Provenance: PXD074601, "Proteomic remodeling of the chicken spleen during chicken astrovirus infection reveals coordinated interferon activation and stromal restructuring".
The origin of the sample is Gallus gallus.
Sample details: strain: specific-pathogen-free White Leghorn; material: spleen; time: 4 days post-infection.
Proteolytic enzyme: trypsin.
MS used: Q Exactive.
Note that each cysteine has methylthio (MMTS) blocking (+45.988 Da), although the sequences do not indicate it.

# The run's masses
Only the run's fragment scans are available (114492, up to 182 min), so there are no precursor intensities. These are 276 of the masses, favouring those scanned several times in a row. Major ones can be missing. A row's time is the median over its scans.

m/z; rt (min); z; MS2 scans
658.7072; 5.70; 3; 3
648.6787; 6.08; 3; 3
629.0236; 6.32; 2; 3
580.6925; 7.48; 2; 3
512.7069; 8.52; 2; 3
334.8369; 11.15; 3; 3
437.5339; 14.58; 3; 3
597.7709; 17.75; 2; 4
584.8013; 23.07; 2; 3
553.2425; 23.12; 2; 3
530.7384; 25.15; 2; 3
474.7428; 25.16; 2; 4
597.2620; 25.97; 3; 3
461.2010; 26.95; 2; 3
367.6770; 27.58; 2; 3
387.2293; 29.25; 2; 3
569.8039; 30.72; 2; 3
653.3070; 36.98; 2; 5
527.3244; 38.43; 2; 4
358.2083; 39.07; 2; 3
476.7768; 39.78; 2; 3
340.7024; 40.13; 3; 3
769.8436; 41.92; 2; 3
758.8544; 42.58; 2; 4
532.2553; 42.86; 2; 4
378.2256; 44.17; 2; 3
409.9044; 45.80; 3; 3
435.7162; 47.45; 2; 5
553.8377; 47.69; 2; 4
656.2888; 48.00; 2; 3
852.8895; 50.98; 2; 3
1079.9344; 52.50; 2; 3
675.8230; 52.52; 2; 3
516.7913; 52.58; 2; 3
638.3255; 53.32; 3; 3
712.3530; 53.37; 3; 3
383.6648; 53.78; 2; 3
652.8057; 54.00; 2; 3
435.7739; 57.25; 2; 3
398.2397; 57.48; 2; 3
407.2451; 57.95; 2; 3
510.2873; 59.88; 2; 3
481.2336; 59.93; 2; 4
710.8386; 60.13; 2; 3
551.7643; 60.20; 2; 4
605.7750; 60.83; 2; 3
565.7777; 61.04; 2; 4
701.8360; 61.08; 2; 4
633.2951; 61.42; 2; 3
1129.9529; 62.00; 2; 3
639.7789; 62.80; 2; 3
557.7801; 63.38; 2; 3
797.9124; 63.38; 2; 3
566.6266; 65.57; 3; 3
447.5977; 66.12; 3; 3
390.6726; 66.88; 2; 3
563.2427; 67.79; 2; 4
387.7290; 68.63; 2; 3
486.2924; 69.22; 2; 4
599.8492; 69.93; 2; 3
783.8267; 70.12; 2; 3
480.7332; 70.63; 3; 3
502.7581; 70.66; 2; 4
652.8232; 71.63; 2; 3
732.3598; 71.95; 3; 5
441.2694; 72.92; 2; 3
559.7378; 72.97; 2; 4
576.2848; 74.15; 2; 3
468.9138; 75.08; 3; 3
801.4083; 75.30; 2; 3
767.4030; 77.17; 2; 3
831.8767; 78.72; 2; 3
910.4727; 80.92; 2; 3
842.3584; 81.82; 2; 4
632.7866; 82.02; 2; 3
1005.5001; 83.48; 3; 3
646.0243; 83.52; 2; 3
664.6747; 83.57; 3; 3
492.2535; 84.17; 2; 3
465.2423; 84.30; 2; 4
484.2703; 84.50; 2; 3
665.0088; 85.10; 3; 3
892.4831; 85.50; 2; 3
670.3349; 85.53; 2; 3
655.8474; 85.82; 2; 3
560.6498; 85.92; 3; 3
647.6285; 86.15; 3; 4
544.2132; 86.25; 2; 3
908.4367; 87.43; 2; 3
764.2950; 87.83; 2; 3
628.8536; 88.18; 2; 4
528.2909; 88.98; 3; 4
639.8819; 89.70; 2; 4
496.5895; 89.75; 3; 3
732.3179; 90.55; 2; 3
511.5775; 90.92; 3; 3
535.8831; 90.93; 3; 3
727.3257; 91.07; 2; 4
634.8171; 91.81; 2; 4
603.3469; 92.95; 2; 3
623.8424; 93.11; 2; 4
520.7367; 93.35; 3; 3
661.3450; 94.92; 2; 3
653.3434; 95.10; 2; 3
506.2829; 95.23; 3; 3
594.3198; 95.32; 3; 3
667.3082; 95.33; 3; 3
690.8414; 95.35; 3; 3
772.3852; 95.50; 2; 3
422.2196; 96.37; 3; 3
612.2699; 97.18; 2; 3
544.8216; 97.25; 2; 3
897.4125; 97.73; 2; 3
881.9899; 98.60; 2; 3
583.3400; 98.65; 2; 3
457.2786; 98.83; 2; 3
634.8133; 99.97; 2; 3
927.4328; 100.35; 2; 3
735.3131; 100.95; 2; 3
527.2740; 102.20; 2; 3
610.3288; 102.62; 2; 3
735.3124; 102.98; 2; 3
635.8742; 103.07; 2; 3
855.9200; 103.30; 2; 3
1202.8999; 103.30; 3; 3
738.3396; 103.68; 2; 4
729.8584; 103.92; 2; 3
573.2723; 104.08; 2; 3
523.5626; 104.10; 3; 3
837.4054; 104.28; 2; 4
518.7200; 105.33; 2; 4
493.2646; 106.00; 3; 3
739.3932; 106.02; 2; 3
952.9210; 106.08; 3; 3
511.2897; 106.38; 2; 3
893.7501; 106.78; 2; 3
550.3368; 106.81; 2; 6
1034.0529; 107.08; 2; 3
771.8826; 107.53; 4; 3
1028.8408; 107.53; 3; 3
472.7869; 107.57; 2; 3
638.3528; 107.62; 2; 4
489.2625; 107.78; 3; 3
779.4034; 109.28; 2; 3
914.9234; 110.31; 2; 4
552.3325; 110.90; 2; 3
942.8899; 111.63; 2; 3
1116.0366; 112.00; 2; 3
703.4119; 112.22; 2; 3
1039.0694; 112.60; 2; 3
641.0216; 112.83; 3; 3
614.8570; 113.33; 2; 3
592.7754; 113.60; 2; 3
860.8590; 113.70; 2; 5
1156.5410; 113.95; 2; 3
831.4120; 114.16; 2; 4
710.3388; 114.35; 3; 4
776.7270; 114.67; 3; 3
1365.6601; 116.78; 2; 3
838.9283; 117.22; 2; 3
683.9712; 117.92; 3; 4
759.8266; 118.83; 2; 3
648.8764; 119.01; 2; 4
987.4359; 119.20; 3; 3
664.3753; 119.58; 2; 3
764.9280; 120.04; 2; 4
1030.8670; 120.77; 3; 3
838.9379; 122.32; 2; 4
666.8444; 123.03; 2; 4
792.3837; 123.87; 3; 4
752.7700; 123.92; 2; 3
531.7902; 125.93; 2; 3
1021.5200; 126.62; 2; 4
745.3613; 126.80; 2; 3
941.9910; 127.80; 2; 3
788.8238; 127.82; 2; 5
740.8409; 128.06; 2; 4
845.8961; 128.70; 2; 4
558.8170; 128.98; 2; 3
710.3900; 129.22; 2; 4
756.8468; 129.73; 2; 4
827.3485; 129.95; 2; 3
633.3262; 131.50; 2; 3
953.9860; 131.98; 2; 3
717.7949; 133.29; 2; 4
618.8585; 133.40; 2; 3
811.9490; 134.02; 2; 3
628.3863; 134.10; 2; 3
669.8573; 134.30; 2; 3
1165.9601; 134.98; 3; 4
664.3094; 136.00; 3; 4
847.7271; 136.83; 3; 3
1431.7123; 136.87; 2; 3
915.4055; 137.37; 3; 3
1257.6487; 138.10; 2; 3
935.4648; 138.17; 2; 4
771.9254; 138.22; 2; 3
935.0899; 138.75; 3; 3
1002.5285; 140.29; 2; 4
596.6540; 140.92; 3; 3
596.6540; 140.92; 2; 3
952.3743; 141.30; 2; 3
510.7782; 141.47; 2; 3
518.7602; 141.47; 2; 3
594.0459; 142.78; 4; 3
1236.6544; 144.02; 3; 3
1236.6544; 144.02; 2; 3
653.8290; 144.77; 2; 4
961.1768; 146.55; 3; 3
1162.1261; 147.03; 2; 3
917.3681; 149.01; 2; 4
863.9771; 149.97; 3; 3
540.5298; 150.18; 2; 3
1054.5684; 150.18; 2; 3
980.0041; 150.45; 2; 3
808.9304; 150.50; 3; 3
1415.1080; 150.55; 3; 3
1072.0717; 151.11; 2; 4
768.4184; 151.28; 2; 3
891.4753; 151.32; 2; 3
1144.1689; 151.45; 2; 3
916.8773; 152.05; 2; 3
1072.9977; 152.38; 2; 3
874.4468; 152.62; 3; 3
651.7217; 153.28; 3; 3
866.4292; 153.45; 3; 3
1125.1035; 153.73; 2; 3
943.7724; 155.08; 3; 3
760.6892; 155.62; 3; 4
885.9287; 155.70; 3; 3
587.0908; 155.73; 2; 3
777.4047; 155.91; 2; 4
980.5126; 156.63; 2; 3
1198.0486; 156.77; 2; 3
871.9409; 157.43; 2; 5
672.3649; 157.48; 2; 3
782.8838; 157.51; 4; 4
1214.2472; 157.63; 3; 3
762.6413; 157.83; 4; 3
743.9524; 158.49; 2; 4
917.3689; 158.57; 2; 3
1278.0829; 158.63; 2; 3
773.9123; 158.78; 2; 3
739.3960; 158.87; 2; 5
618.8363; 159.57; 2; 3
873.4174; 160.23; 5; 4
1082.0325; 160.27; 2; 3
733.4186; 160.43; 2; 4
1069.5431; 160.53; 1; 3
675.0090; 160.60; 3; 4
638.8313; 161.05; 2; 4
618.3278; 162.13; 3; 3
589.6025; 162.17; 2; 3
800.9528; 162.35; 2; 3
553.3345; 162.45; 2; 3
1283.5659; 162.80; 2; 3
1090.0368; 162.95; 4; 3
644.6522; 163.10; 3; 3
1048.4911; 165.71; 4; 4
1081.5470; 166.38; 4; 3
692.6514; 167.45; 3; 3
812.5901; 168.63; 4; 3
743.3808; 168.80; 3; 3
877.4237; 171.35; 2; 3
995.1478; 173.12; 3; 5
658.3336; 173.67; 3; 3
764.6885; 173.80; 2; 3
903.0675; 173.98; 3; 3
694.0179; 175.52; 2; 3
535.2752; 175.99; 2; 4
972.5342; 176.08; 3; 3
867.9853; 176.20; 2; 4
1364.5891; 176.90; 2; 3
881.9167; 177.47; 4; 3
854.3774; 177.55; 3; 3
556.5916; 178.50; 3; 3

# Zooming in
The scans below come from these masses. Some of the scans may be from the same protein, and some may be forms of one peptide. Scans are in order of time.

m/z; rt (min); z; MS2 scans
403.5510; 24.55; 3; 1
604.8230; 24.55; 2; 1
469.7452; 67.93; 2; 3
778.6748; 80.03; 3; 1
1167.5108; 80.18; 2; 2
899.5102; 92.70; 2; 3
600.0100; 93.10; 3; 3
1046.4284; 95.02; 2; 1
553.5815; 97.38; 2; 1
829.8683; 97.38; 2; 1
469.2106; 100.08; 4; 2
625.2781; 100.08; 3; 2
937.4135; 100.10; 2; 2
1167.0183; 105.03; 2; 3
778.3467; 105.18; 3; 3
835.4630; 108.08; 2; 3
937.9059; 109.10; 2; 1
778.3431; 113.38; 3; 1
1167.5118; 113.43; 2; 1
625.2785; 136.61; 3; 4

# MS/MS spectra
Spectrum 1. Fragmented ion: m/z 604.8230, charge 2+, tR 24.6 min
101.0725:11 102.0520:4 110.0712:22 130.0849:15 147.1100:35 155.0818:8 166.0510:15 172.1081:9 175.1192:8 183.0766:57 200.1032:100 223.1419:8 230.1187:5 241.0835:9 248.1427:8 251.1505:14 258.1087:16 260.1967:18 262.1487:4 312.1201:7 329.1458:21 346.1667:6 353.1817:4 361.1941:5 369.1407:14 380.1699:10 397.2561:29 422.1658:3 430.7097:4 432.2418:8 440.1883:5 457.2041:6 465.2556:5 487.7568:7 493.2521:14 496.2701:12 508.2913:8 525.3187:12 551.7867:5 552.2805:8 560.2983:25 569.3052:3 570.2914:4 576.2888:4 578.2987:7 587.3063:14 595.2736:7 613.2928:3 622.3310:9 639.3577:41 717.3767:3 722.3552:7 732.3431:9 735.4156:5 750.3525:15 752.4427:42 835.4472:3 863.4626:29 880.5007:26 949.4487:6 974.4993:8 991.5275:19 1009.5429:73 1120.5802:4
Candidate peptides:
* AQEQLNQHIK | very strong, 99%
Source protein: Albumin (ALB, P19121)
Explained peaks: 260.1967 -> y2, 397.2561 -> y3, 525.3187 -> y4, 639.3577 -> y5, 752.4427 -> y6, 880.5007 -> y7, 1009.5429 -> y8, 569.3052 -> y9²⁺, 200.1032 -> b2, 329.1458 -> b3, 457.2041 -> b4, 570.2914 -> b5, 949.4487 -> b8, 130.0849 -> y1-NH3, 508.2913 -> y4-NH3, 622.3310 -> y5-NH3, 735.4156 -> y6-NH3, 432.2418 -> y7-NH3²⁺, 991.5275 -> y8-H2O, 496.2701 -> y8-H2O²⁺, 1120.5802 -> y9-NH3, 560.2983 -> y9-H2O²⁺, 183.0766 -> b2-NH3, 312.1201 -> b3-NH3, 552.2805 -> b5-H2O, 172.1081 -> a2, 251.1505 -> int HI, 258.1087 -> int QE, 380.1699 -> int NQH, 493.2521 -> int LNQH, 101.0725 -> immonium Q, 110.0712 -> immonium H

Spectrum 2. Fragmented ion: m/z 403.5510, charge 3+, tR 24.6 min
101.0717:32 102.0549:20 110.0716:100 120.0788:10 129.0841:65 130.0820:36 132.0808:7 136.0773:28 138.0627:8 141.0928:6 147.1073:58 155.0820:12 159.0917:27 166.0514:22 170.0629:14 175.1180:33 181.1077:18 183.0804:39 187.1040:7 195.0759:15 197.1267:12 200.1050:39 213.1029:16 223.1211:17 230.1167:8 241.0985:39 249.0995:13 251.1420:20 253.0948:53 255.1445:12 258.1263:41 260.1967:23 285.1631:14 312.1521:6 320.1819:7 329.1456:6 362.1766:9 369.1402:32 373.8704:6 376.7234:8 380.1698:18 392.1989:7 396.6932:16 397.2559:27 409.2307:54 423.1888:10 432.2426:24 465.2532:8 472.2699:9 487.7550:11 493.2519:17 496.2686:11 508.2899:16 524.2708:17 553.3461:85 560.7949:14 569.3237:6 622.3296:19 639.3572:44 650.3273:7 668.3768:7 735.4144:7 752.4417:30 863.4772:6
Same neutral mass as scan 1, at another charge and at about the same time. Recurring here: scan 1's b2, b3, y2, y3, y5 and y6.
Candidate peptides:
* AQEQLNQHIK | very strong, 99%
Source protein: Albumin (ALB, P19121)
Explained peaks: 260.1967 -> y2, 397.2559 -> y3, 639.3572 -> y5, 320.1819 -> y5²⁺, 752.4417 -> y6, 376.7234 -> y6²⁺, 200.1050 -> b2, 329.1456 -> b3, 508.2899 -> y4-NH3, 622.3296 -> y5-NH3, 735.4144 -> y6-NH3, 863.4772 -> y7-NH3, 432.2426 -> y7-NH3²⁺, 496.2686 -> y8-H2O²⁺, 560.7949 -> y9-NH3²⁺, 380.1698 -> int NQH, 493.2519 -> int LNQH, 101.0717 -> immonium Q, 102.0549 -> immonium E, 110.0716 -> immonium H

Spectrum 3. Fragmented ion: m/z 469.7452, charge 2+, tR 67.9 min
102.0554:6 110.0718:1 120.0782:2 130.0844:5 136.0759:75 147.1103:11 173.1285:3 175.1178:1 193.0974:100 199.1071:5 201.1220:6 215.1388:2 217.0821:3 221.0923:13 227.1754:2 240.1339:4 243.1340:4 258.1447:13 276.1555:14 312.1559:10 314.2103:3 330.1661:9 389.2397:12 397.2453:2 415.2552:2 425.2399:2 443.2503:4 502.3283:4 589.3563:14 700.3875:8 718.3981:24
Candidate peptides:
* GYESLLEK | very strong, 99%
Source protein: Albumin (ALB, P19121)
Explained peaks: 147.1103 -> y1, 276.1555 -> y2, 389.2397 -> y3, 502.3283 -> y4, 589.3563 -> y5, 718.3981 -> y6, 221.0923 -> b2, 130.0844 -> y1-NH3, 258.1447 -> y2-H2O, 700.3875 -> y6-H2O, 193.0974 -> a2, 173.1285 -> int SL-CO, 201.1220 -> int SL, 215.1388 -> int LE-CO, 217.0821 -> int ES, 227.1754 -> int LL, 243.1340 -> int LE, 312.1559 -> int ESL-H2O, 314.2103 -> int SLL, 330.1661 -> int ESL, 443.2503 -> int ESLL, 102.0554 -> immonium E, 136.0759 -> immonium Y

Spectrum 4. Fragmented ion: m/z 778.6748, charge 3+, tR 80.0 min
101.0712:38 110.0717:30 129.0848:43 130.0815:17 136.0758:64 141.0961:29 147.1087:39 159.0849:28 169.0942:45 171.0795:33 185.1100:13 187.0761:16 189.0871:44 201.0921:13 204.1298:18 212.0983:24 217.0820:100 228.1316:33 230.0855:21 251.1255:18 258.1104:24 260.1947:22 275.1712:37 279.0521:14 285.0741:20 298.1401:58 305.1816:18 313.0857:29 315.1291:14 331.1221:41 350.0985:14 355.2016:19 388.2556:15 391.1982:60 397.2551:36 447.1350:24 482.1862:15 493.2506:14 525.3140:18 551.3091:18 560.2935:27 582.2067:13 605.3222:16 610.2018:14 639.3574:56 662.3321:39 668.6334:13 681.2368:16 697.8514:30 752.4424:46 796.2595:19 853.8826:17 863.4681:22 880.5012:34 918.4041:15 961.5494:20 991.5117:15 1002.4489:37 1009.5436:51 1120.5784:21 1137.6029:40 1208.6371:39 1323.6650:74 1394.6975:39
Compared with scan 1, the neutral mass is about 1125.37 Da heavier. Recurring here: that scan's y2, y3, y4, y5, y6, y7 and y8.
Candidate peptides:
* TDNPAECYAN(+0.98)AQEQLNQHIK | very strong, 99%
Source protein: Albumin (ALB, P19121)
Explained peaks: 260.1947 -> y2, 397.2551 -> y3, 525.3140 -> y4, 639.3574 -> y5, 752.4424 -> y6, 880.5012 -> y7, 1009.5436 -> y8, 1137.6029 -> y9, 1208.6371 -> y10, 1323.6650 -> y11, 662.3321 -> y11²⁺, 1394.6975 -> y12, 697.8514 -> y12²⁺, 853.8826 -> y14²⁺, 918.4041 -> y15²⁺, 1002.4489 -> y17²⁺, 668.6334 -> y17³⁺, 217.0820 -> b2, 331.1221 -> b3, 863.4681 -> y7-NH3, 1120.5784 -> y9-NH3, 560.2935 -> y9-H2O²⁺, 482.1862 -> b5-NH3, 189.0871 -> a2, 228.1316 -> int LN, 258.1104 -> int QE, 298.1401 -> int PAE, 315.1291 -> int N(+0.98)AQ, 447.1350 -> int PAEC, 493.2506 -> int LNQH, 610.2018 -> int PAECY, 681.2368 -> int PAECYA, 101.0712 -> immonium Q, 110.0717 -> immonium H, 136.0758 -> immonium Y

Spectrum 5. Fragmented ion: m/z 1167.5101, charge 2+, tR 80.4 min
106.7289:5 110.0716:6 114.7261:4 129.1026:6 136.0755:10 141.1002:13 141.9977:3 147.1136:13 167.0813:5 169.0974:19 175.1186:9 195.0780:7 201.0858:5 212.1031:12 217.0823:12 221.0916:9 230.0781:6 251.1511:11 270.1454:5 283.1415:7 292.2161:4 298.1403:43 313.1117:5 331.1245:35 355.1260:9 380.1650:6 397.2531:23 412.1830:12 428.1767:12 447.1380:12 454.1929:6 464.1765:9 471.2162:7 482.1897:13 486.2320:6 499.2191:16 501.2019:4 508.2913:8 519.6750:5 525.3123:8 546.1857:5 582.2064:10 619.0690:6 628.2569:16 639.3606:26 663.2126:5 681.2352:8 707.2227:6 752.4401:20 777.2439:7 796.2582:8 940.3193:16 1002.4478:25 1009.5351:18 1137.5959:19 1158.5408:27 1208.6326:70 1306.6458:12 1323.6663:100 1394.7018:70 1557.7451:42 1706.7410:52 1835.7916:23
Same neutral mass as scan 4, in a different charge state and at about the same time. Recurring here: that scan's y5, y6, y8, y9, y10, y11, y12 and y17²⁺.
Candidate peptides:
* TDNPAECYAN(+0.98)AQEQLNQHIK | very strong, 99%
Source protein: Albumin (ALB, P19121)
Explained peaks: 147.1136 -> y1, 397.2531 -> y3, 525.3123 -> y4, 639.3606 -> y5, 752.4401 -> y6, 1009.5351 -> y8, 1137.5959 -> y9, 1208.6326 -> y10, 1323.6663 -> y11, 1394.7018 -> y12, 1557.7451 -> y13, 1706.7410 -> y14, 1835.7916 -> y15, 1002.4478 -> y17²⁺, 217.0823 -> b2, 331.1245 -> b3, 428.1767 -> b4, 499.2191 -> b5, 628.2569 -> b6, 777.2439 -> b7, 940.3193 -> b8, 129.1026 -> y1-H2O, 508.2913 -> y4-NH3, 1306.6458 -> y11-NH3, 313.1117 -> b3-H2O, 482.1897 -> b5-NH3, 471.2162 -> a5, 141.1002 -> int PA-CO, 169.0974 -> int PA, 201.0858 -> int AE, 212.1031 -> int NP, 230.0781 -> int DN, 251.1511 -> int HI, 283.1415 -> int NPA, 298.1403 -> int PAE, 380.1650 -> int NQH, 412.1830 -> int NPAE, 447.1380 -> int PAEC, 681.2352 -> int PAECYA, 110.0716 -> immonium H, 136.0755 -> immonium Y

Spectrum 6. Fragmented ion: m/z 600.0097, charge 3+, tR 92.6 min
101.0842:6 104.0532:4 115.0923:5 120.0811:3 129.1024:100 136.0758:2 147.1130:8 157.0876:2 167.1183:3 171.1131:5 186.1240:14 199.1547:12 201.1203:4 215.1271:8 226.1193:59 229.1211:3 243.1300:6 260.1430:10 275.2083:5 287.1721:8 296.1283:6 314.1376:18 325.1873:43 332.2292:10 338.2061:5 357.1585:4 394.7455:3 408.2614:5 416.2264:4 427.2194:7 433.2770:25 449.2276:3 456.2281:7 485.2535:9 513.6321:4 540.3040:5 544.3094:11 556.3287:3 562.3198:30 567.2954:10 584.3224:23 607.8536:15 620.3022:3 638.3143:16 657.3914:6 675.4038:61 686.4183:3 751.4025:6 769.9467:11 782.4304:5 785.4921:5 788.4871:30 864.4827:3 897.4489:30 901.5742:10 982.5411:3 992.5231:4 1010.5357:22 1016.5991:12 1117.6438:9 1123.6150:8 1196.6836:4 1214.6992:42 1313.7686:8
Candidate peptides:
* KMPQVPTDLLLETGKK | very strong, 99%
Source protein: Albumin (ALB, P19121)
Explained peaks: 147.1130 -> y1, 275.2083 -> y2, 332.2292 -> y3, 433.2770 -> y4, 562.3198 -> y5, 675.4038 -> y6, 338.2061 -> y6²⁺, 788.4871 -> y7, 394.7455 -> y7²⁺, 901.5742 -> y8, 1016.5991 -> y9, 1117.6438 -> y10, 1214.6992 -> y11, 607.8536 -> y11²⁺, 1313.7686 -> y12, 657.3914 -> y12²⁺, 769.9467 -> y14²⁺, 513.6321 -> y14³⁺, 260.1430 -> b2, 485.2535 -> b4, 243.1300 -> b4²⁺, 584.3224 -> b5, 782.4304 -> b7, 897.4489 -> b8, 449.2276 -> b8²⁺, 1010.5357 -> b9, 1123.6150 -> b10, 129.1024 -> y1-H2O, 544.3094 -> y5-H2O, 1196.6836 -> y11-H2O, 567.2954 -> b5-NH3, 992.5231 -> b9-H2O, 556.3287 -> a5, 982.5411 -> a9, 186.1240 -> int GK, 226.1193 -> int PQ, 287.1721 -> int TGK, 314.1376 -> int PTD, 325.1873 -> int PQV, 357.1585 -> int MPQ, 427.2194 -> int PTDL, 456.2281 -> int MPQV, 540.3040 -> int PTDLL, 638.3143 -> int PQVPTD, 104.0532 -> immonium M

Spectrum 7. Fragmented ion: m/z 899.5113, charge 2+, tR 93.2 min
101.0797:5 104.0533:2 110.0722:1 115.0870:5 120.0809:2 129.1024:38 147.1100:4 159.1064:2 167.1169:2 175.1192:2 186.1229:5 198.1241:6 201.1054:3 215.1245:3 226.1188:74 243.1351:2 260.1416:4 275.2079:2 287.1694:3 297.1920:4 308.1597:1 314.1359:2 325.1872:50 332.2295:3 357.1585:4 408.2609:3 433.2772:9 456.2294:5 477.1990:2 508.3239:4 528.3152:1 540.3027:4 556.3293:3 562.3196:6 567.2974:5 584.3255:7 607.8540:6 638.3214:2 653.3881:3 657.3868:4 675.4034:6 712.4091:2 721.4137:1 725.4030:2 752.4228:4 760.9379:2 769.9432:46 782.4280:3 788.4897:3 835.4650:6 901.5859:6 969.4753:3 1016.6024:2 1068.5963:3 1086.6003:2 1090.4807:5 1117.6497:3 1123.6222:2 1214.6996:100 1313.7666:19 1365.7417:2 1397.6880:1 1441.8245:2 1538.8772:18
Same neutral mass as scan 6, in a different charge state. The peaks in common include scan 6's y7, y9, y10, y11, y11²⁺, y12, y12²⁺ and y14²⁺.
Candidate peptides:
* KMPQVPTDLLLETGKK | very strong, 99%
Source protein: Albumin (ALB, P19121)
Explained peaks: 147.1100 -> y1, 275.2079 -> y2, 332.2295 -> y3, 433.2772 -> y4, 562.3196 -> y5, 675.4034 -> y6, 788.4897 -> y7, 1016.6024 -> y9, 1117.6497 -> y10, 1214.6996 -> y11, 607.8540 -> y11²⁺, 1313.7666 -> y12, 657.3868 -> y12²⁺, 1441.8245 -> y13, 721.4137 -> y13²⁺, 1538.8772 -> y14, 769.9432 -> y14²⁺, 835.4650 -> y15²⁺, 260.1416 -> b2, 584.3255 -> b5, 782.4280 -> b7, 1123.6222 -> b10, 1365.7417 -> b12, 129.1024 -> y1-H2O, 712.4091 -> y13-H2O²⁺, 760.9379 -> y14-H2O²⁺, 567.2974 -> b5-NH3, 556.3293 -> a5, 186.1229 -> int GK, 198.1241 -> int PQ-CO, 226.1188 -> int PQ, 243.1351 -> int LE, 287.1694 -> int TGK, 314.1359 -> int PTD, 325.1872 -> int PQV, 357.1585 -> int MPQ, 456.2294 -> int MPQV, 540.3027 -> int PTDLL, 653.3881 -> int PTDLLL, 104.0533 -> immonium M

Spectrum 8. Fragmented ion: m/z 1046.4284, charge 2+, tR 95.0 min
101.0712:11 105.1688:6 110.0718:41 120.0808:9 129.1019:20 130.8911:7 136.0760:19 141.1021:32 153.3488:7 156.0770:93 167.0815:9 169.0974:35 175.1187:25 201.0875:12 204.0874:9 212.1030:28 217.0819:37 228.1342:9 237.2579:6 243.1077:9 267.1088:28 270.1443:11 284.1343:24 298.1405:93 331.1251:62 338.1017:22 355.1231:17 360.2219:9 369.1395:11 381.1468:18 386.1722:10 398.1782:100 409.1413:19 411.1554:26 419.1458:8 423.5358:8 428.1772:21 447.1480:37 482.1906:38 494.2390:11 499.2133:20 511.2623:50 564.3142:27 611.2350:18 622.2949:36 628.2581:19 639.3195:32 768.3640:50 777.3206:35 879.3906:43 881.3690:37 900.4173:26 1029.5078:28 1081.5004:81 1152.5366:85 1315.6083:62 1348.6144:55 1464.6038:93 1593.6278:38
Relative to scan 4, the neutral mass is about 242.16 Da lighter. Shared peaks include that scan's b2 and b3. Shifted by that mass, divided by the ion's charge: that scan's y11 to 1081.5004 (y9 here), y12 to 1152.5366 (y10 here), y17²⁺ to 881.3690 (y15²⁺ here).
Candidate peptides:
* TDNPAECYANAQEQLNQH | very strong, 99%
Source protein: Albumin (ALB, P19121)
Explained peaks: 156.0770 -> y1, 284.1343 -> y2, 398.1782 -> y3, 511.2623 -> y4, 639.3195 -> y5, 768.3640 -> y6, 1081.5004 -> y9, 1152.5366 -> y10, 1315.6083 -> y11, 1464.6038 -> y12, 1593.6278 -> y13, 881.3690 -> y15²⁺, 217.0819 -> b2, 331.1251 -> b3, 428.1772 -> b4, 499.2133 -> b5, 628.2581 -> b6, 267.1088 -> y2-NH3, 381.1468 -> y3-NH3, 494.2390 -> y4-NH3, 622.2949 -> y5-NH3, 879.3906 -> y7-NH3, 411.1554 -> b4-NH3, 482.1906 -> b5-NH3, 611.2350 -> b6-NH3, 141.1021 -> int PA-CO, 169.0974 -> int PA, 201.0875 -> int AE, 212.1030 -> int NP, 228.1342 -> int LN, 243.1077 -> int NQ, 298.1405 -> int PAE, 101.0712 -> immonium Q, 110.0718 -> immonium H, 136.0760 -> immonium Y

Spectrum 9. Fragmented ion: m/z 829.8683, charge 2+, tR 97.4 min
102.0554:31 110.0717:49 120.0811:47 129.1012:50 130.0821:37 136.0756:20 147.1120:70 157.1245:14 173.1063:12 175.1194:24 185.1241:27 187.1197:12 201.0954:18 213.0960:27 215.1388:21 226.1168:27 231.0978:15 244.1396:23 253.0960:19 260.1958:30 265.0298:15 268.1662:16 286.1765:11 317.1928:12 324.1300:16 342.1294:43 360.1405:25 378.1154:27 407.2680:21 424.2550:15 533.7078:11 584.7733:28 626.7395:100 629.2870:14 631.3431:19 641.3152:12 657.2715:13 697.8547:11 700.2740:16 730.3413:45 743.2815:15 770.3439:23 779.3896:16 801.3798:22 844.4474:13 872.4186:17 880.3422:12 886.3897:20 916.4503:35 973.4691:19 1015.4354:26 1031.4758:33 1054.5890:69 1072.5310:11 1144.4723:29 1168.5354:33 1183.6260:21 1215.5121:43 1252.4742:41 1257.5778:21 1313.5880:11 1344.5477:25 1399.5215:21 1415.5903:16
Candidate peptides:
* CDLLHDHGEADFLK | very strong, 99%
Source protein: Albumin (ALB, P19121)
Explained peaks: 147.1120 -> y1, 260.1958 -> y2, 407.2680 -> y3, 779.3896 -> y7, 916.4503 -> y8, 1031.4758 -> y9, 1168.5354 -> y10, 584.7733 -> y10²⁺, 641.3152 -> y11²⁺, 697.8547 -> y12²⁺, 265.0298 -> b2, 378.1154 -> b3, 743.2815 -> b6, 880.3422 -> b7, 533.7078 -> b9²⁺, 1252.4742 -> b11, 626.7395 -> b11²⁺, 1399.5215 -> b12, 700.2740 -> b12²⁺, 129.1012 -> y1-H2O, 324.1300 -> int HGE, 102.0554 -> immonium E, 110.0717 -> immonium H, 120.0811 -> immonium F

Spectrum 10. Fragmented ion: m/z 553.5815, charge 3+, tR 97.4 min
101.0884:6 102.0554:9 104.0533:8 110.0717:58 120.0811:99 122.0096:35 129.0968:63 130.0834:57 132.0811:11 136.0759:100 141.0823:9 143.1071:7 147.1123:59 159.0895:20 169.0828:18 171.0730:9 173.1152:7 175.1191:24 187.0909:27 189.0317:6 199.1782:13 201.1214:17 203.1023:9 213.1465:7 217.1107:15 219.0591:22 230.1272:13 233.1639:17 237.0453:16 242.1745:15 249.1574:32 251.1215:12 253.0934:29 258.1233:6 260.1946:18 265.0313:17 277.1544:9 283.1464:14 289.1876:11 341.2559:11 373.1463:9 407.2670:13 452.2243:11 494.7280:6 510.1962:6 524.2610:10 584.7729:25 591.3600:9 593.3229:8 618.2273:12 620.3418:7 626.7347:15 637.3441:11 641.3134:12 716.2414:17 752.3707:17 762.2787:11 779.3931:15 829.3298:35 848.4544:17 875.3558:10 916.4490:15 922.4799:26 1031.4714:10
Same neutral mass as scan 9, at another charge and at about the same time. Recurring here: scan 9's y1, y2, y3, y7, y8, y9, y10²⁺ and y11²⁺.
Candidate peptides:
* CDLLHDHGEADFLK | very strong, 99%
Source protein: Albumin (ALB, P19121)
Explained peaks: 147.1123 -> y1, 260.1946 -> y2, 407.2670 -> y3, 593.3229 -> y5, 779.3931 -> y7, 916.4490 -> y8, 1031.4714 -> y9, 584.7729 -> y10²⁺, 641.3134 -> y11²⁺, 265.0313 -> b2, 626.7347 -> b11²⁺, 122.0096 -> a1, 102.0554 -> immonium E, 110.0717 -> immonium H, 120.0811 -> immonium F

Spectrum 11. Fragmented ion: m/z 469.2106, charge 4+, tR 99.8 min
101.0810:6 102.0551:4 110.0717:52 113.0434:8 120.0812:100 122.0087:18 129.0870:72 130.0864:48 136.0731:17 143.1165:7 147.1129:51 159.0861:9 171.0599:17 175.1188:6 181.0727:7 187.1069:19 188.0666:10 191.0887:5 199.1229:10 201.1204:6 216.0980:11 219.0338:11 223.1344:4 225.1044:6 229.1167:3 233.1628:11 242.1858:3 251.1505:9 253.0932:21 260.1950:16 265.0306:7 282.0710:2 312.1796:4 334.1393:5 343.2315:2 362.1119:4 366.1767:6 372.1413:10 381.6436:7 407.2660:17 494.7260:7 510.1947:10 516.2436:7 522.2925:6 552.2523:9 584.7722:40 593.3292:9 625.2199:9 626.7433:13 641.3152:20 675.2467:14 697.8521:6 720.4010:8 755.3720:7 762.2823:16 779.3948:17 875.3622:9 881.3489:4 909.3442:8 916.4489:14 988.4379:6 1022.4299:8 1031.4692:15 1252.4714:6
Relative to scan 10, this peptide measures about 215.09 Da heavier. The peaks in common include scan 10's y1, y2, y3, y5, y7, y8, y10²⁺ and y11²⁺.
Candidate peptides:
* TNCDLLHDHGEADFLK | very strong, 99%
Source protein: Albumin (ALB, P19121)
Explained peaks: 147.1129 -> y1, 260.1950 -> y2, 407.2660 -> y3, 522.2925 -> y4, 593.3292 -> y5, 779.3948 -> y7, 916.4489 -> y8, 516.2436 -> y9²⁺, 584.7722 -> y10²⁺, 641.3152 -> y11²⁺, 697.8521 -> y12²⁺, 755.3720 -> y13²⁺, 216.0980 -> b2, 130.0864 -> y1-NH3, 242.1858 -> y2-H2O, 229.1167 -> int DL, 251.1505 -> int LH, 253.0932 -> int HD, 265.0306 -> int CD, 334.1393 -> int ADF, 366.1767 -> int LHD, 102.0551 -> immonium E, 110.0717 -> immonium H, 120.0812 -> immonium F

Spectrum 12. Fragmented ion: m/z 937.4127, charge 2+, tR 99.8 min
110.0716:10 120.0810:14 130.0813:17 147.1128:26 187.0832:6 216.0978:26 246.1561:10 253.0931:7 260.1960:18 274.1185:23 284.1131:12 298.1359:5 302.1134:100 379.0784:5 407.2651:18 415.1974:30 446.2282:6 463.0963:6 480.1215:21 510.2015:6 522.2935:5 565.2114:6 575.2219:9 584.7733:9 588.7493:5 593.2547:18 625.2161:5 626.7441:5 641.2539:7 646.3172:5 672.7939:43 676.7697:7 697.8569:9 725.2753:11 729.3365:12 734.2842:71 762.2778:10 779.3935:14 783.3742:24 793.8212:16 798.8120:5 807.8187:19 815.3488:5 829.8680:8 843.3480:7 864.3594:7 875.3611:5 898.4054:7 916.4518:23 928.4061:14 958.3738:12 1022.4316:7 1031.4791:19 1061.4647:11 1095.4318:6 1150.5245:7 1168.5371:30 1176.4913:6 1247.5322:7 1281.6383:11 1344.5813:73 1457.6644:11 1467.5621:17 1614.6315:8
The same neutral mass as scan 11, in a different charge state and at about the same time. The peaks in common include that scan's y1, y2, y3, y4, y7, y8, y10²⁺ and y12²⁺.
Candidate peptides:
* TNCDLLHDHGEADFLK | very strong, 99%
Source protein: Albumin (ALB, P19121)
Explained peaks: 147.1128 -> y1, 260.1960 -> y2, 407.2651 -> y3, 522.2935 -> y4, 779.3935 -> y7, 916.4518 -> y8, 1031.4791 -> y9, 1168.5371 -> y10, 584.7733 -> y10²⁺, 697.8569 -> y12²⁺, 829.8680 -> y14²⁺, 216.0978 -> b2, 480.1215 -> b4, 843.3480 -> b7, 958.3738 -> b8, 1095.4318 -> b9, 641.2539 -> b11²⁺, 676.7697 -> b12²⁺, 1467.5621 -> b13, 734.2842 -> b13²⁺, 1614.6315 -> b14, 807.8187 -> b14²⁺, 864.3594 -> b15²⁺, 1150.5245 -> y10-H2O, 463.0963 -> b4-NH3, 725.2753 -> b13-H2O²⁺, 798.8120 -> b14-H2O²⁺, 815.3488 -> a7, 928.4061 -> p-H2O²⁺, 253.0931 -> int HD, 110.0716 -> immonium H, 120.0810 -> immonium F
Another precursor seems to contribute: DWILPADYDHAEAEAR (2+), giving 246.1561 -> y2, 302.1134 -> b2, 415.1974 -> b3, 646.3172 -> y6, 783.3742 -> y7, 898.4054 -> y8, 1061.4647 -> y9, 1176.4913 -> y10, 1247.5322 -> y11, 1344.5813 -> y12, 1457.6644 -> y13

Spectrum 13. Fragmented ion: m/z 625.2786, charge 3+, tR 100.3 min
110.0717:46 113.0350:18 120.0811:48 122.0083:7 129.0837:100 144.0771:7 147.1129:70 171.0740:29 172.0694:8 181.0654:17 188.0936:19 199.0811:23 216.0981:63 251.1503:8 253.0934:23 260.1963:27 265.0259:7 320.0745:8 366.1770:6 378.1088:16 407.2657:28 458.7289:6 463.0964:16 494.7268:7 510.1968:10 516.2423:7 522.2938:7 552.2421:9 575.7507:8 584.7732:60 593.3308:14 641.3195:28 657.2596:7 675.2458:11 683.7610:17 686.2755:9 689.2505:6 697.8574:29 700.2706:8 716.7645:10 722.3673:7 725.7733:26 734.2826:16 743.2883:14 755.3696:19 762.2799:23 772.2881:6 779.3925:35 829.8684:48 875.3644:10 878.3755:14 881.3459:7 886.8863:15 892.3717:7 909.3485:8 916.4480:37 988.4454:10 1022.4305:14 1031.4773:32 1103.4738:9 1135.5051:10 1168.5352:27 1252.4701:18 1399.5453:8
Same neutral mass as scan 11, in a different charge state. Recurring here: scan 11's y5, y7, y8, y9²⁺, y10²⁺, y11²⁺, y12²⁺ and y13²⁺.
Candidate peptides:
* TNCDLLHDHGEADFLK | very strong, 99%
Source protein: Albumin (ALB, P19121)
Explained peaks: 147.1129 -> y1, 260.1963 -> y2, 407.2657 -> y3, 522.2938 -> y4, 593.3308 -> y5, 722.3673 -> y6, 779.3925 -> y7, 916.4480 -> y8, 458.7289 -> y8²⁺, 1031.4773 -> y9, 516.2423 -> y9²⁺, 1168.5352 -> y10, 584.7732 -> y10²⁺, 641.3195 -> y11²⁺, 697.8574 -> y12²⁺, 755.3696 -> y13²⁺, 829.8684 -> y14²⁺, 886.8863 -> y15²⁺, 216.0981 -> b2, 734.2826 -> b13²⁺, 878.3755 -> y15-NH3²⁺, 463.0964 -> b4-NH3, 725.7733 -> b13-NH3²⁺, 251.1503 -> int LH, 253.0934 -> int HD, 366.1770 -> int LHD, 110.0717 -> immonium H, 120.0811 -> immonium F

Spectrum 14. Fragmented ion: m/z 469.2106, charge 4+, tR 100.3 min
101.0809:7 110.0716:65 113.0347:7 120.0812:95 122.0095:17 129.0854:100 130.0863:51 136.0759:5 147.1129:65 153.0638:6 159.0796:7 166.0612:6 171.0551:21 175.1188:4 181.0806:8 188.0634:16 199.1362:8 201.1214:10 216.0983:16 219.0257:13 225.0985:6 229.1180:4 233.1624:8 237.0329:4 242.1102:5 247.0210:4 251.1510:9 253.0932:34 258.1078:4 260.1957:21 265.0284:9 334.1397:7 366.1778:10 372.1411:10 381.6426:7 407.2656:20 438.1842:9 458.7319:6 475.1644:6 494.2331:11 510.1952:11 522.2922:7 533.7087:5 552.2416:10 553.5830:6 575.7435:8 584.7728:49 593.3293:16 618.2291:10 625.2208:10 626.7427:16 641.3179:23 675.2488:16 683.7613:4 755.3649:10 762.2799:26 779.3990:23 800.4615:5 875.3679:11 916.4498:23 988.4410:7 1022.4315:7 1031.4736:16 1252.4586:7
Same precursor as scan 11. Recurring here: that scan's y3, y4, y5, y7, y8, y10²⁺, y11²⁺ and y13²⁺.
Candidate peptides:
* TNCDLLHDHGEADFLK | very strong, 99%
Source protein: Albumin (ALB, P19121)
Explained peaks: 147.1129 -> y1, 260.1957 -> y2, 407.2656 -> y3, 522.2922 -> y4, 593.3293 -> y5, 779.3990 -> y7, 916.4498 -> y8, 458.7319 -> y8²⁺, 1031.4736 -> y9, 584.7728 -> y10²⁺, 641.3179 -> y11²⁺, 755.3649 -> y13²⁺, 553.5830 -> y14³⁺, 216.0983 -> b2, 130.0863 -> y1-NH3, 201.1214 -> int DL-CO, 225.0985 -> int HD-CO, 229.1180 -> int DL, 251.1510 -> int LH, 253.0932 -> int HD, 258.1078 -> int GEA, 334.1397 -> int ADF, 366.1778 -> int LHD, 110.0716 -> immonium H, 120.0812 -> immonium F

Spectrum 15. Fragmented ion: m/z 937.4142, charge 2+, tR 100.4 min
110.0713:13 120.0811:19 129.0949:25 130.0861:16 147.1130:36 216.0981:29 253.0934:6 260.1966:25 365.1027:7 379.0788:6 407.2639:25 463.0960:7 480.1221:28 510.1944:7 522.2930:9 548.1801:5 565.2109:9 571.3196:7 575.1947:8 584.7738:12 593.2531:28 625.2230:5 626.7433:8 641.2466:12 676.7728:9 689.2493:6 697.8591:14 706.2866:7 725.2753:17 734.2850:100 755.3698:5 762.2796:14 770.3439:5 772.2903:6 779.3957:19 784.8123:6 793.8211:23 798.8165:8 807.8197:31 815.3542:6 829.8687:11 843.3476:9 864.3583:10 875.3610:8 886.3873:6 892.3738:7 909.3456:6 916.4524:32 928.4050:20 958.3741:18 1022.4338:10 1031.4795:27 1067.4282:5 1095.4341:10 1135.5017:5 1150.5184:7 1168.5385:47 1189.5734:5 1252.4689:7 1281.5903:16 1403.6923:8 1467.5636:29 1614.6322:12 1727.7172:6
Same neutral mass as scan 13, at another charge and at about the same time. The peaks in common include scan 13's y7, y8, y9, y10, y10²⁺, y12²⁺, y13²⁺ and y14²⁺.
Candidate peptides:
* TNCDLLHDHGEADFLK | very strong, 99%
Source protein: Albumin (ALB, P19121)
Explained peaks: 147.1130 -> y1, 260.1966 -> y2, 407.2639 -> y3, 522.2930 -> y4, 779.3957 -> y7, 916.4524 -> y8, 1031.4795 -> y9, 1168.5385 -> y10, 584.7738 -> y10²⁺, 697.8591 -> y12²⁺, 755.3698 -> y13²⁺, 829.8687 -> y14²⁺, 216.0981 -> b2, 480.1221 -> b4, 706.2866 -> b6, 843.3476 -> b7, 958.3741 -> b8, 1095.4341 -> b9, 641.2466 -> b11²⁺, 676.7728 -> b12²⁺, 1467.5636 -> b13, 734.2850 -> b13²⁺, 1614.6322 -> b14, 807.8197 -> b14²⁺, 1727.7172 -> b15, 864.3583 -> b15²⁺, 130.0861 -> y1-NH3, 1150.5184 -> y10-H2O, 463.0960 -> b4-NH3, 575.1947 -> b5-H2O, 725.2753 -> b13-H2O²⁺, 798.8165 -> b14-H2O²⁺, 815.3542 -> a7, 928.4050 -> p-H2O²⁺, 253.0934 -> int HD, 110.0713 -> immonium H, 120.0811 -> immonium F

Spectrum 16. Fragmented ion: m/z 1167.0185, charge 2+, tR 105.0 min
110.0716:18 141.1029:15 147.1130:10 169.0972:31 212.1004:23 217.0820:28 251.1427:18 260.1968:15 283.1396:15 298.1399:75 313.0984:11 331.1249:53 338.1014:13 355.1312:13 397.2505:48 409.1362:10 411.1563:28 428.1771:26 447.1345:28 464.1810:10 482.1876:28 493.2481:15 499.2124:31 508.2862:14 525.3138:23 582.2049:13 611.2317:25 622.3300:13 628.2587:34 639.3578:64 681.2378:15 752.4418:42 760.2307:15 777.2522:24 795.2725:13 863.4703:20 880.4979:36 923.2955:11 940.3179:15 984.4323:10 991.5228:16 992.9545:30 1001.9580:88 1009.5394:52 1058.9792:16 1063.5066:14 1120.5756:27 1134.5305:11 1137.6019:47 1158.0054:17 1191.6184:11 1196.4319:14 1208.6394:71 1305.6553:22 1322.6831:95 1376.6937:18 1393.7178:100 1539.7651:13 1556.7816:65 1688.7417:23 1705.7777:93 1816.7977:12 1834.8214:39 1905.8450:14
Relative to scan 4, this peptide measures about 0.98 Da lighter. Recurring here: scan 4's y2, y4, y5, y6, y7, y8, y9 and y10. Shifted by that mass, divided by the ion's charge: scan 4's y11 to 1322.6831, y12 to 1393.7178, y17²⁺ to 1001.9580.
Candidate peptides:
* TDNPAECYANAQEQLNQHIK | very strong, 99%
Source protein: Albumin (ALB, P19121)
Explained peaks: 147.1130 -> y1, 260.1968 -> y2, 525.3138 -> y4, 639.3578 -> y5, 752.4418 -> y6, 880.4979 -> y7, 1009.5394 -> y8, 1137.6019 -> y9, 1208.6394 -> y10, 1322.6831 -> y11, 1393.7178 -> y12, 1556.7816 -> y13, 1705.7777 -> y14, 1834.8214 -> y15, 1905.8450 -> y16, 1001.9580 -> y17²⁺, 1058.9792 -> y18²⁺, 217.0820 -> b2, 331.1249 -> b3, 428.1771 -> b4, 499.2124 -> b5, 628.2587 -> b6, 777.2522 -> b7, 940.3179 -> b8, 1196.4319 -> b11, 508.2862 -> y4-NH3, 622.3300 -> y5-NH3, 863.4703 -> y7-NH3, 991.5228 -> y8-H2O, 1120.5756 -> y9-NH3, 1191.6184 -> y10-NH3, 1305.6553 -> y11-NH3, 1376.6937 -> y12-NH3, 1539.7651 -> y13-NH3, 1688.7417 -> y14-NH3, 1816.7977 -> y15-H2O, 992.9545 -> y17-H2O²⁺, 482.1876 -> b5-NH3, 611.2317 -> b6-NH3, 760.2307 -> b7-NH3, 923.2955 -> b8-NH3, 1158.0054 -> p-H2O²⁺, 141.1029 -> int PA-CO, 169.0972 -> int PA, 283.1396 -> int NPA, 298.1399 -> int PAE, 447.1345 -> int PAEC, 493.2481 -> int LNQH, 681.2378 -> int PAECYA, 110.0716 -> immonium H

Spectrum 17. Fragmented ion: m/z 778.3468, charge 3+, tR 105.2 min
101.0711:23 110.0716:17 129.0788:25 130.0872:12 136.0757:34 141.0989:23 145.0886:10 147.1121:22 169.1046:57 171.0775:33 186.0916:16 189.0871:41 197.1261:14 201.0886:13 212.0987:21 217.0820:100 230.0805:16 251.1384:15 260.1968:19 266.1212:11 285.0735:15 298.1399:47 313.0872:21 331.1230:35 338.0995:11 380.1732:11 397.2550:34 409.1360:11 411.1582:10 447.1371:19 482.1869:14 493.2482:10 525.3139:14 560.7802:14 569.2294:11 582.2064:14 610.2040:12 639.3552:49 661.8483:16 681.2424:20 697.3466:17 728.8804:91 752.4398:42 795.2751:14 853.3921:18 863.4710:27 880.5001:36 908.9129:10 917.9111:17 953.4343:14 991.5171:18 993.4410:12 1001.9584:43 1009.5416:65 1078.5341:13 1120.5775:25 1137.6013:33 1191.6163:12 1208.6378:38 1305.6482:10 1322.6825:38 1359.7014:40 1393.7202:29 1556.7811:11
Same neutral mass as scan 16, at another charge and at about the same time. The peaks in common include that scan's y7, y8, y9, y10, y11, y12, y13 and y17²⁺.
Candidate peptides:
* TDNPAECYANAQEQLNQHIK | very strong, 99%
Source protein: Albumin (ALB, P19121)
Explained peaks: 147.1121 -> y1, 260.1968 -> y2, 397.2550 -> y3, 525.3139 -> y4, 639.3552 -> y5, 752.4398 -> y6, 880.5001 -> y7, 1009.5416 -> y8, 1137.6013 -> y9, 1208.6378 -> y10, 1322.6825 -> y11, 661.8483 -> y11²⁺, 1393.7202 -> y12, 1556.7811 -> y13, 853.3921 -> y14²⁺, 917.9111 -> y15²⁺, 953.4343 -> y16²⁺, 1001.9584 -> y17²⁺, 217.0820 -> b2, 331.1230 -> b3, 130.0872 -> y1-NH3, 863.4710 -> y7-NH3, 1120.5775 -> y9-NH3, 1191.6163 -> y10-NH3, 1305.6482 -> y11-NH3, 908.9129 -> y15-H2O²⁺, 993.4410 -> y17-NH3²⁺, 482.1869 -> b5-NH3, 189.0871 -> a2, 201.0886 -> int AE, 298.1399 -> int PAE, 447.1371 -> int PAEC, 493.2482 -> int LNQH, 610.2040 -> int PAECY, 101.0711 -> immonium Q, 110.0716 -> immonium H, 136.0757 -> immonium Y

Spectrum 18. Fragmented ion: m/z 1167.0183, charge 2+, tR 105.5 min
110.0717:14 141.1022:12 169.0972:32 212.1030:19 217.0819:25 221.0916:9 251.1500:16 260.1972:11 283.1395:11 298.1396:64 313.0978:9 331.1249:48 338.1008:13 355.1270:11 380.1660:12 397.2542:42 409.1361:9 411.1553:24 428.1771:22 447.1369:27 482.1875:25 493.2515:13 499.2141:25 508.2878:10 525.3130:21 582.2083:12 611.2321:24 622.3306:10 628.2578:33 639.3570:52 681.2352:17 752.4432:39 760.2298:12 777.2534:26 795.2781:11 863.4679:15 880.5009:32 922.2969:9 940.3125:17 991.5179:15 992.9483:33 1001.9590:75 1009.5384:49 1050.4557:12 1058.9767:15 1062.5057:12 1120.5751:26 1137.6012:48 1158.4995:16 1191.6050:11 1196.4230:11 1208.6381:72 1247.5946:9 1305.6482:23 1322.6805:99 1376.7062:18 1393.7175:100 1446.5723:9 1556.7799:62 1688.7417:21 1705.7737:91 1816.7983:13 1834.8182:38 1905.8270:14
The same precursor as scan 16. Shared peaks include that scan's y10, y11, y12, y13, y14, y15, y17²⁺ and y18²⁺.
Candidate peptides:
* TDNPAECYANAQEQLNQHIK | very strong, 99%
Source protein: Albumin (ALB, P19121)
Explained peaks: 260.1972 -> y2, 397.2542 -> y3, 525.3130 -> y4, 639.3570 -> y5, 752.4432 -> y6, 880.5009 -> y7, 1009.5384 -> y8, 1137.6012 -> y9, 1208.6381 -> y10, 1322.6805 -> y11, 1393.7175 -> y12, 1556.7799 -> y13, 1705.7737 -> y14, 1834.8182 -> y15, 1001.9590 -> y17²⁺, 1058.9767 -> y18²⁺, 217.0819 -> b2, 331.1249 -> b3, 428.1771 -> b4, 499.2141 -> b5, 628.2578 -> b6, 777.2534 -> b7, 940.3125 -> b8, 1196.4230 -> b11, 508.2878 -> y4-NH3, 622.3306 -> y5-NH3, 863.4679 -> y7-NH3, 1120.5751 -> y9-NH3, 1191.6050 -> y10-NH3, 1305.6482 -> y11-NH3, 1688.7417 -> y14-NH3, 1816.7983 -> y15-H2O, 992.9483 -> y17-H2O²⁺, 411.1553 -> b4-NH3, 482.1875 -> b5-NH3, 611.2321 -> b6-NH3, 760.2298 -> b7-NH3, 1158.4995 -> p-NH3²⁺, 141.1022 -> int PA-CO, 169.0972 -> int PA, 212.1030 -> int NP, 251.1500 -> int HI, 283.1395 -> int NPA, 298.1396 -> int PAE, 380.1660 -> int NQH, 447.1369 -> int PAEC, 493.2515 -> int LNQH, 681.2352 -> int PAECYA, 110.0717 -> immonium H

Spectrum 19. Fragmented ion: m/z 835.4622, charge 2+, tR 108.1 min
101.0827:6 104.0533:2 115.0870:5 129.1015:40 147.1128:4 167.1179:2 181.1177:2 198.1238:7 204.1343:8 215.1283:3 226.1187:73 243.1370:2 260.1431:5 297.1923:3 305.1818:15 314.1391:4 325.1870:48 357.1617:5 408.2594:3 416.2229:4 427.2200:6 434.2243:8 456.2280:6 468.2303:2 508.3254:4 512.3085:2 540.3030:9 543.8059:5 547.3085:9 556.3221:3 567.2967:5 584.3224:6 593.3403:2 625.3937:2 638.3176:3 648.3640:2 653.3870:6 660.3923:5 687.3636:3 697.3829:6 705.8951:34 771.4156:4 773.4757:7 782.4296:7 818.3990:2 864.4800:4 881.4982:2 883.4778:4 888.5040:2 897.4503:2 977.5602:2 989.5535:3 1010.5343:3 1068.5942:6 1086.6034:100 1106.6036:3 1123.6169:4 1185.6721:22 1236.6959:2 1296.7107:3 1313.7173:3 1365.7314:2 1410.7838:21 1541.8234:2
Relative to scan 6, the neutral mass is about 128.10 Da lighter. Recurring here: that scan's b2, b5, b7, b8, b9, b10 and y1. Shifted by that mass: scan 6's y3 to 204.1343 (y2 here), y4 to 305.1818 (y3 here), y5 to 434.2243 (y4 here), y6 to 547.3085 (y5 here), y7 to 660.3923 (y6 here).
Candidate peptides:
* KMPQVPTDLLLETGK | very strong, 99%
Source protein: Albumin (ALB, P19121)
Explained peaks: 147.1128 -> y1, 204.1343 -> y2, 305.1818 -> y3, 434.2243 -> y4, 547.3085 -> y5, 660.3923 -> y6, 773.4757 -> y7, 888.5040 -> y8, 989.5535 -> y9, 1086.6034 -> y10, 543.8059 -> y10²⁺, 1185.6721 -> y11, 593.3403 -> y11²⁺, 1410.7838 -> y13, 705.8951 -> y13²⁺, 1541.8234 -> y14, 771.4156 -> y14²⁺, 260.1431 -> b2, 584.3224 -> b5, 782.4296 -> b7, 897.4503 -> b8, 1010.5343 -> b9, 1123.6169 -> b10, 1236.6959 -> b11, 129.1015 -> y1-H2O, 1068.5942 -> y10-H2O, 1296.7107 -> y12-NH3, 648.3640 -> y12-H2O²⁺, 697.3829 -> y13-NH3²⁺, 468.2303 -> b4-NH3, 567.2967 -> b5-NH3, 198.1238 -> int PQ-CO, 226.1187 -> int PQ, 325.1870 -> int PQV, 357.1617 -> int MPQ, 427.2200 -> int PTDL, 456.2280 -> int MPQV, 540.3030 -> int PTDLL, 638.3176 -> int PQVPTD, 653.3870 -> int PTDLLL, 104.0533 -> immonium M

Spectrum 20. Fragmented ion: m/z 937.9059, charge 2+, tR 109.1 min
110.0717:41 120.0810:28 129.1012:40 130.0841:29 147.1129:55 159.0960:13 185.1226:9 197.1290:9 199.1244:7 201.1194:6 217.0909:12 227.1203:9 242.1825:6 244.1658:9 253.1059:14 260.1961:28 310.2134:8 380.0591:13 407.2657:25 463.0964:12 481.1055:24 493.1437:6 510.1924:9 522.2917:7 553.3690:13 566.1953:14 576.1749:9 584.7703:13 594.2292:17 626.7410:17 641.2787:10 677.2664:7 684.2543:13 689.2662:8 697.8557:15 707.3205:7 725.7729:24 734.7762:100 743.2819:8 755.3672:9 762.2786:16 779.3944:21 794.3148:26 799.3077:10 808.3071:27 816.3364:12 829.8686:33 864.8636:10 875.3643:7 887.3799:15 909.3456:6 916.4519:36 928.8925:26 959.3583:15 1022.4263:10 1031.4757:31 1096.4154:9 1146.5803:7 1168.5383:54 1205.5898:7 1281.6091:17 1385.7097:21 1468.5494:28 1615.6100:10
Compared with scan 13, the neutral mass is about 0.98 Da heavier. Recurring here: that scan's y7, y8, y9, y10, y10²⁺, y12²⁺, y13²⁺ and y14²⁺. Shifted by that mass, divided by the ion's charge: that scan's b13²⁺ to 734.7762, y15²⁺ to 887.3799.
Candidate peptides:
* TN(+0.98)CDLLHDHGEADFLK | very strong, 99%
Source protein: Albumin (ALB, P19121)
Explained peaks: 147.1129 -> y1, 260.1961 -> y2, 407.2657 -> y3, 522.2917 -> y4, 779.3944 -> y7, 916.4519 -> y8, 1031.4757 -> y9, 1168.5383 -> y10, 584.7703 -> y10²⁺, 1281.6091 -> y11, 697.8557 -> y12²⁺, 755.3672 -> y13²⁺, 829.8686 -> y14²⁺, 887.3799 -> y15²⁺, 481.1055 -> b4, 959.3583 -> b8, 1096.4154 -> b9, 677.2664 -> b12²⁺, 1468.5494 -> b13, 734.7762 -> b13²⁺, 1615.6100 -> b14, 808.3071 -> b14²⁺, 864.8636 -> b15²⁺, 129.1012 -> y1-H2O, 130.0841 -> y1-NH3, 463.0964 -> b4-H2O, 576.1749 -> b5-H2O, 689.2662 -> b6-H2O, 725.7729 -> b13-H2O²⁺, 799.3077 -> b14-H2O²⁺, 928.8925 -> p-H2O²⁺, 380.0591 -> int N(+0.98)CD, 493.1437 -> int N(+0.98)CDL, 110.0717 -> immonium H, 120.0810 -> immonium F

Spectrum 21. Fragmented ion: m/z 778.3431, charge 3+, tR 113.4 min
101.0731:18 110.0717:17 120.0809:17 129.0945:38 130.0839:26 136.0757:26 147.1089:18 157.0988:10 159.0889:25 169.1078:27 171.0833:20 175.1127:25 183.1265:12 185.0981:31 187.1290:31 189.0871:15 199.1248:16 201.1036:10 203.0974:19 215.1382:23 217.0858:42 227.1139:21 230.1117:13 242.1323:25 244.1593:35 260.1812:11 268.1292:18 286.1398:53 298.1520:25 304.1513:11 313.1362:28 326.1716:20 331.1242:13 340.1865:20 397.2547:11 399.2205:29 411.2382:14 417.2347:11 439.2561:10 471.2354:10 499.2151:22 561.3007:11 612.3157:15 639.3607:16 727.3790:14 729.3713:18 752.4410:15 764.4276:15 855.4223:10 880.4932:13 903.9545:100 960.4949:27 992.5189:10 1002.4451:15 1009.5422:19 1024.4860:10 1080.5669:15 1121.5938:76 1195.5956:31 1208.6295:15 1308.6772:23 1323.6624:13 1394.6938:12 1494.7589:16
Same precursor as scan 17, but 8 min later. Recurring here: that scan's b2, b3, y3, y5, y6, y7, y8 and y10.
Candidate peptides:
* TDNPAECYANAQEQLNQHIK | strong, 90%
Source protein: Albumin (ALB, P19121)
Explained peaks: 397.2547 -> y3, 639.3607 -> y5, 752.4410 -> y6, 880.4932 -> y7, 1009.5422 -> y8, 1208.6295 -> y10, 217.0858 -> b2, 331.1242 -> b3, 499.2151 -> b5, 130.0839 -> y1-NH3, 992.5189 -> y8-NH3, 189.0871 -> a2, 110.0717 -> immonium H, 136.0757 -> immonium Y

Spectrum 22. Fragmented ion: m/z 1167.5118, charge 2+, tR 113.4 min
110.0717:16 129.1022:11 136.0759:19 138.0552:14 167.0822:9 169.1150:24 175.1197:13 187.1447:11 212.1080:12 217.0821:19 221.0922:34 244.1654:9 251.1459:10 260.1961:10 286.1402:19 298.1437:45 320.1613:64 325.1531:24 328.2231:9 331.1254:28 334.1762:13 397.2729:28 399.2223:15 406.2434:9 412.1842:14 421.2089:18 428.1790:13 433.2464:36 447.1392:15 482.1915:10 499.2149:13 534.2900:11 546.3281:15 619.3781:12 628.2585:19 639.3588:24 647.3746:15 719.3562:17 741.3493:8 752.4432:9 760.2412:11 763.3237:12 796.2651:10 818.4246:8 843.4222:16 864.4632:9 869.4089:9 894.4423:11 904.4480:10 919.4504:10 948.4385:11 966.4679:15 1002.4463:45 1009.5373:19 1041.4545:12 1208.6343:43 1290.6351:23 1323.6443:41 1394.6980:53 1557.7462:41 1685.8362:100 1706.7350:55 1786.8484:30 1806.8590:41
Same precursor as scan 5, but 33 min later. The peaks in common include scan 5's y6, y8, y10, y11, y12, y13, y14 and y17²⁺.
Candidate peptides:
* TDNPAECYAN(+0.98)AQEQLNQHIK | very strong, 99%
Source protein: Albumin (ALB, P19121)
Explained peaks: 260.1961 -> y2, 639.3588 -> y5, 752.4432 -> y6, 1009.5373 -> y8, 1208.6343 -> y10, 1323.6443 -> y11, 1394.6980 -> y12, 1557.7462 -> y13, 1706.7350 -> y14, 1002.4463 -> y17²⁺, 217.0821 -> b2, 331.1254 -> b3, 428.1790 -> b4, 499.2149 -> b5, 628.2585 -> b6, 129.1022 -> y1-H2O, 482.1915 -> b5-NH3, 760.2412 -> b7-NH3, 412.1842 -> int NPAE, 110.0717 -> immonium H, 136.0759 -> immonium Y

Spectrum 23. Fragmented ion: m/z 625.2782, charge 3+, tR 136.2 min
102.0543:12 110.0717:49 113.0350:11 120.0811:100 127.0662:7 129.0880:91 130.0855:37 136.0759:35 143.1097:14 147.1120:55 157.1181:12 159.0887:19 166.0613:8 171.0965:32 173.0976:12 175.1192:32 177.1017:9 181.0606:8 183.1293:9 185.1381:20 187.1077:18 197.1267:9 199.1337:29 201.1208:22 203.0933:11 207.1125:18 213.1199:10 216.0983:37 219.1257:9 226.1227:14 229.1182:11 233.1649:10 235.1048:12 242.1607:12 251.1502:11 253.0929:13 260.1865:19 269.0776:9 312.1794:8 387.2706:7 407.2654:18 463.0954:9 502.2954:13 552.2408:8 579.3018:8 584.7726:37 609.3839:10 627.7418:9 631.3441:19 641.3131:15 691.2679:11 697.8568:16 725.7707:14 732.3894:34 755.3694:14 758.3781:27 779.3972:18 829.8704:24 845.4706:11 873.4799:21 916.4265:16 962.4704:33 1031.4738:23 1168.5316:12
Same neutral mass as scan 11, in a different charge state, but 36 min later. Shared peaks include that scan's b2, y1, y3, y7, y10²⁺, y11²⁺, y12²⁺ and y13²⁺.
Candidate peptides:
* TNCDLLHDHGEADFLK | very strong, 99%
Source protein: Albumin (ALB, P19121)
Explained peaks: 147.1120 -> y1, 407.2654 -> y3, 779.3972 -> y7, 1031.4738 -> y9, 1168.5316 -> y10, 584.7726 -> y10²⁺, 641.3131 -> y11²⁺, 697.8568 -> y12²⁺, 755.3694 -> y13²⁺, 829.8704 -> y14²⁺, 216.0983 -> b2, 130.0855 -> y1-NH3, 463.0954 -> b4-NH3, 725.7707 -> b13-NH3²⁺, 102.0543 -> immonium E, 110.0717 -> immonium H, 120.0811 -> immonium F

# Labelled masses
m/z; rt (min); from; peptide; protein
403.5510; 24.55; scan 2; AQEQLNQHIK; ALB
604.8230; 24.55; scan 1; AQEQLNQHIK; ALB
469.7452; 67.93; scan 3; GYESLLEK; ALB
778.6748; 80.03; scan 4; TDNPAECYAN(+0.98)AQEQLNQHIK; ALB
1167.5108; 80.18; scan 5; TDNPAECYAN(+0.98)AQEQLNQHIK; ALB
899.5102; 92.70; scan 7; KMPQVPTDLLLETGKK; ALB
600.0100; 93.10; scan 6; KMPQVPTDLLLETGKK; ALB
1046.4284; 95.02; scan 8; TDNPAECYANAQEQLNQH; ALB
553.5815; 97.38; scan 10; CDLLHDHGEADFLK; ALB
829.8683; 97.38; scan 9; CDLLHDHGEADFLK; ALB
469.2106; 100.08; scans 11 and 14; TNCDLLHDHGEADFLK; ALB
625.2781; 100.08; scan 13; TNCDLLHDHGEADFLK; ALB
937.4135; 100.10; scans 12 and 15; TNCDLLHDHGEADFLK; ALB
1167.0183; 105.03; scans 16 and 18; TDNPAECYANAQEQLNQHIK; ALB
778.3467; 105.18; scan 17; TDNPAECYANAQEQLNQHIK; ALB
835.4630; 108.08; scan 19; KMPQVPTDLLLETGK; ALB
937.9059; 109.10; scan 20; TN(+0.98)CDLLHDHGEADFLK; ALB
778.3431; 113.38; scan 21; TDNPAECYANAQEQLNQHIK; ALB
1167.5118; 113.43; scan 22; TDNPAECYAN(+0.98)AQEQLNQHIK; ALB
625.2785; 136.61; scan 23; TNCDLLHDHGEADFLK; ALB

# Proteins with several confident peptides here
- Scans 1, 2, 3, 4, 5, 6, 7, 8, 9, 10, 11, 12, 13, 14, 15, 16, 17, 18, 19, 20, 21, 22 and 23: 8 peptides of Albumin (ALB, P19121). These scans cover residues 380-387, 391-410, 418-433 and 442-457 of its 615 residues.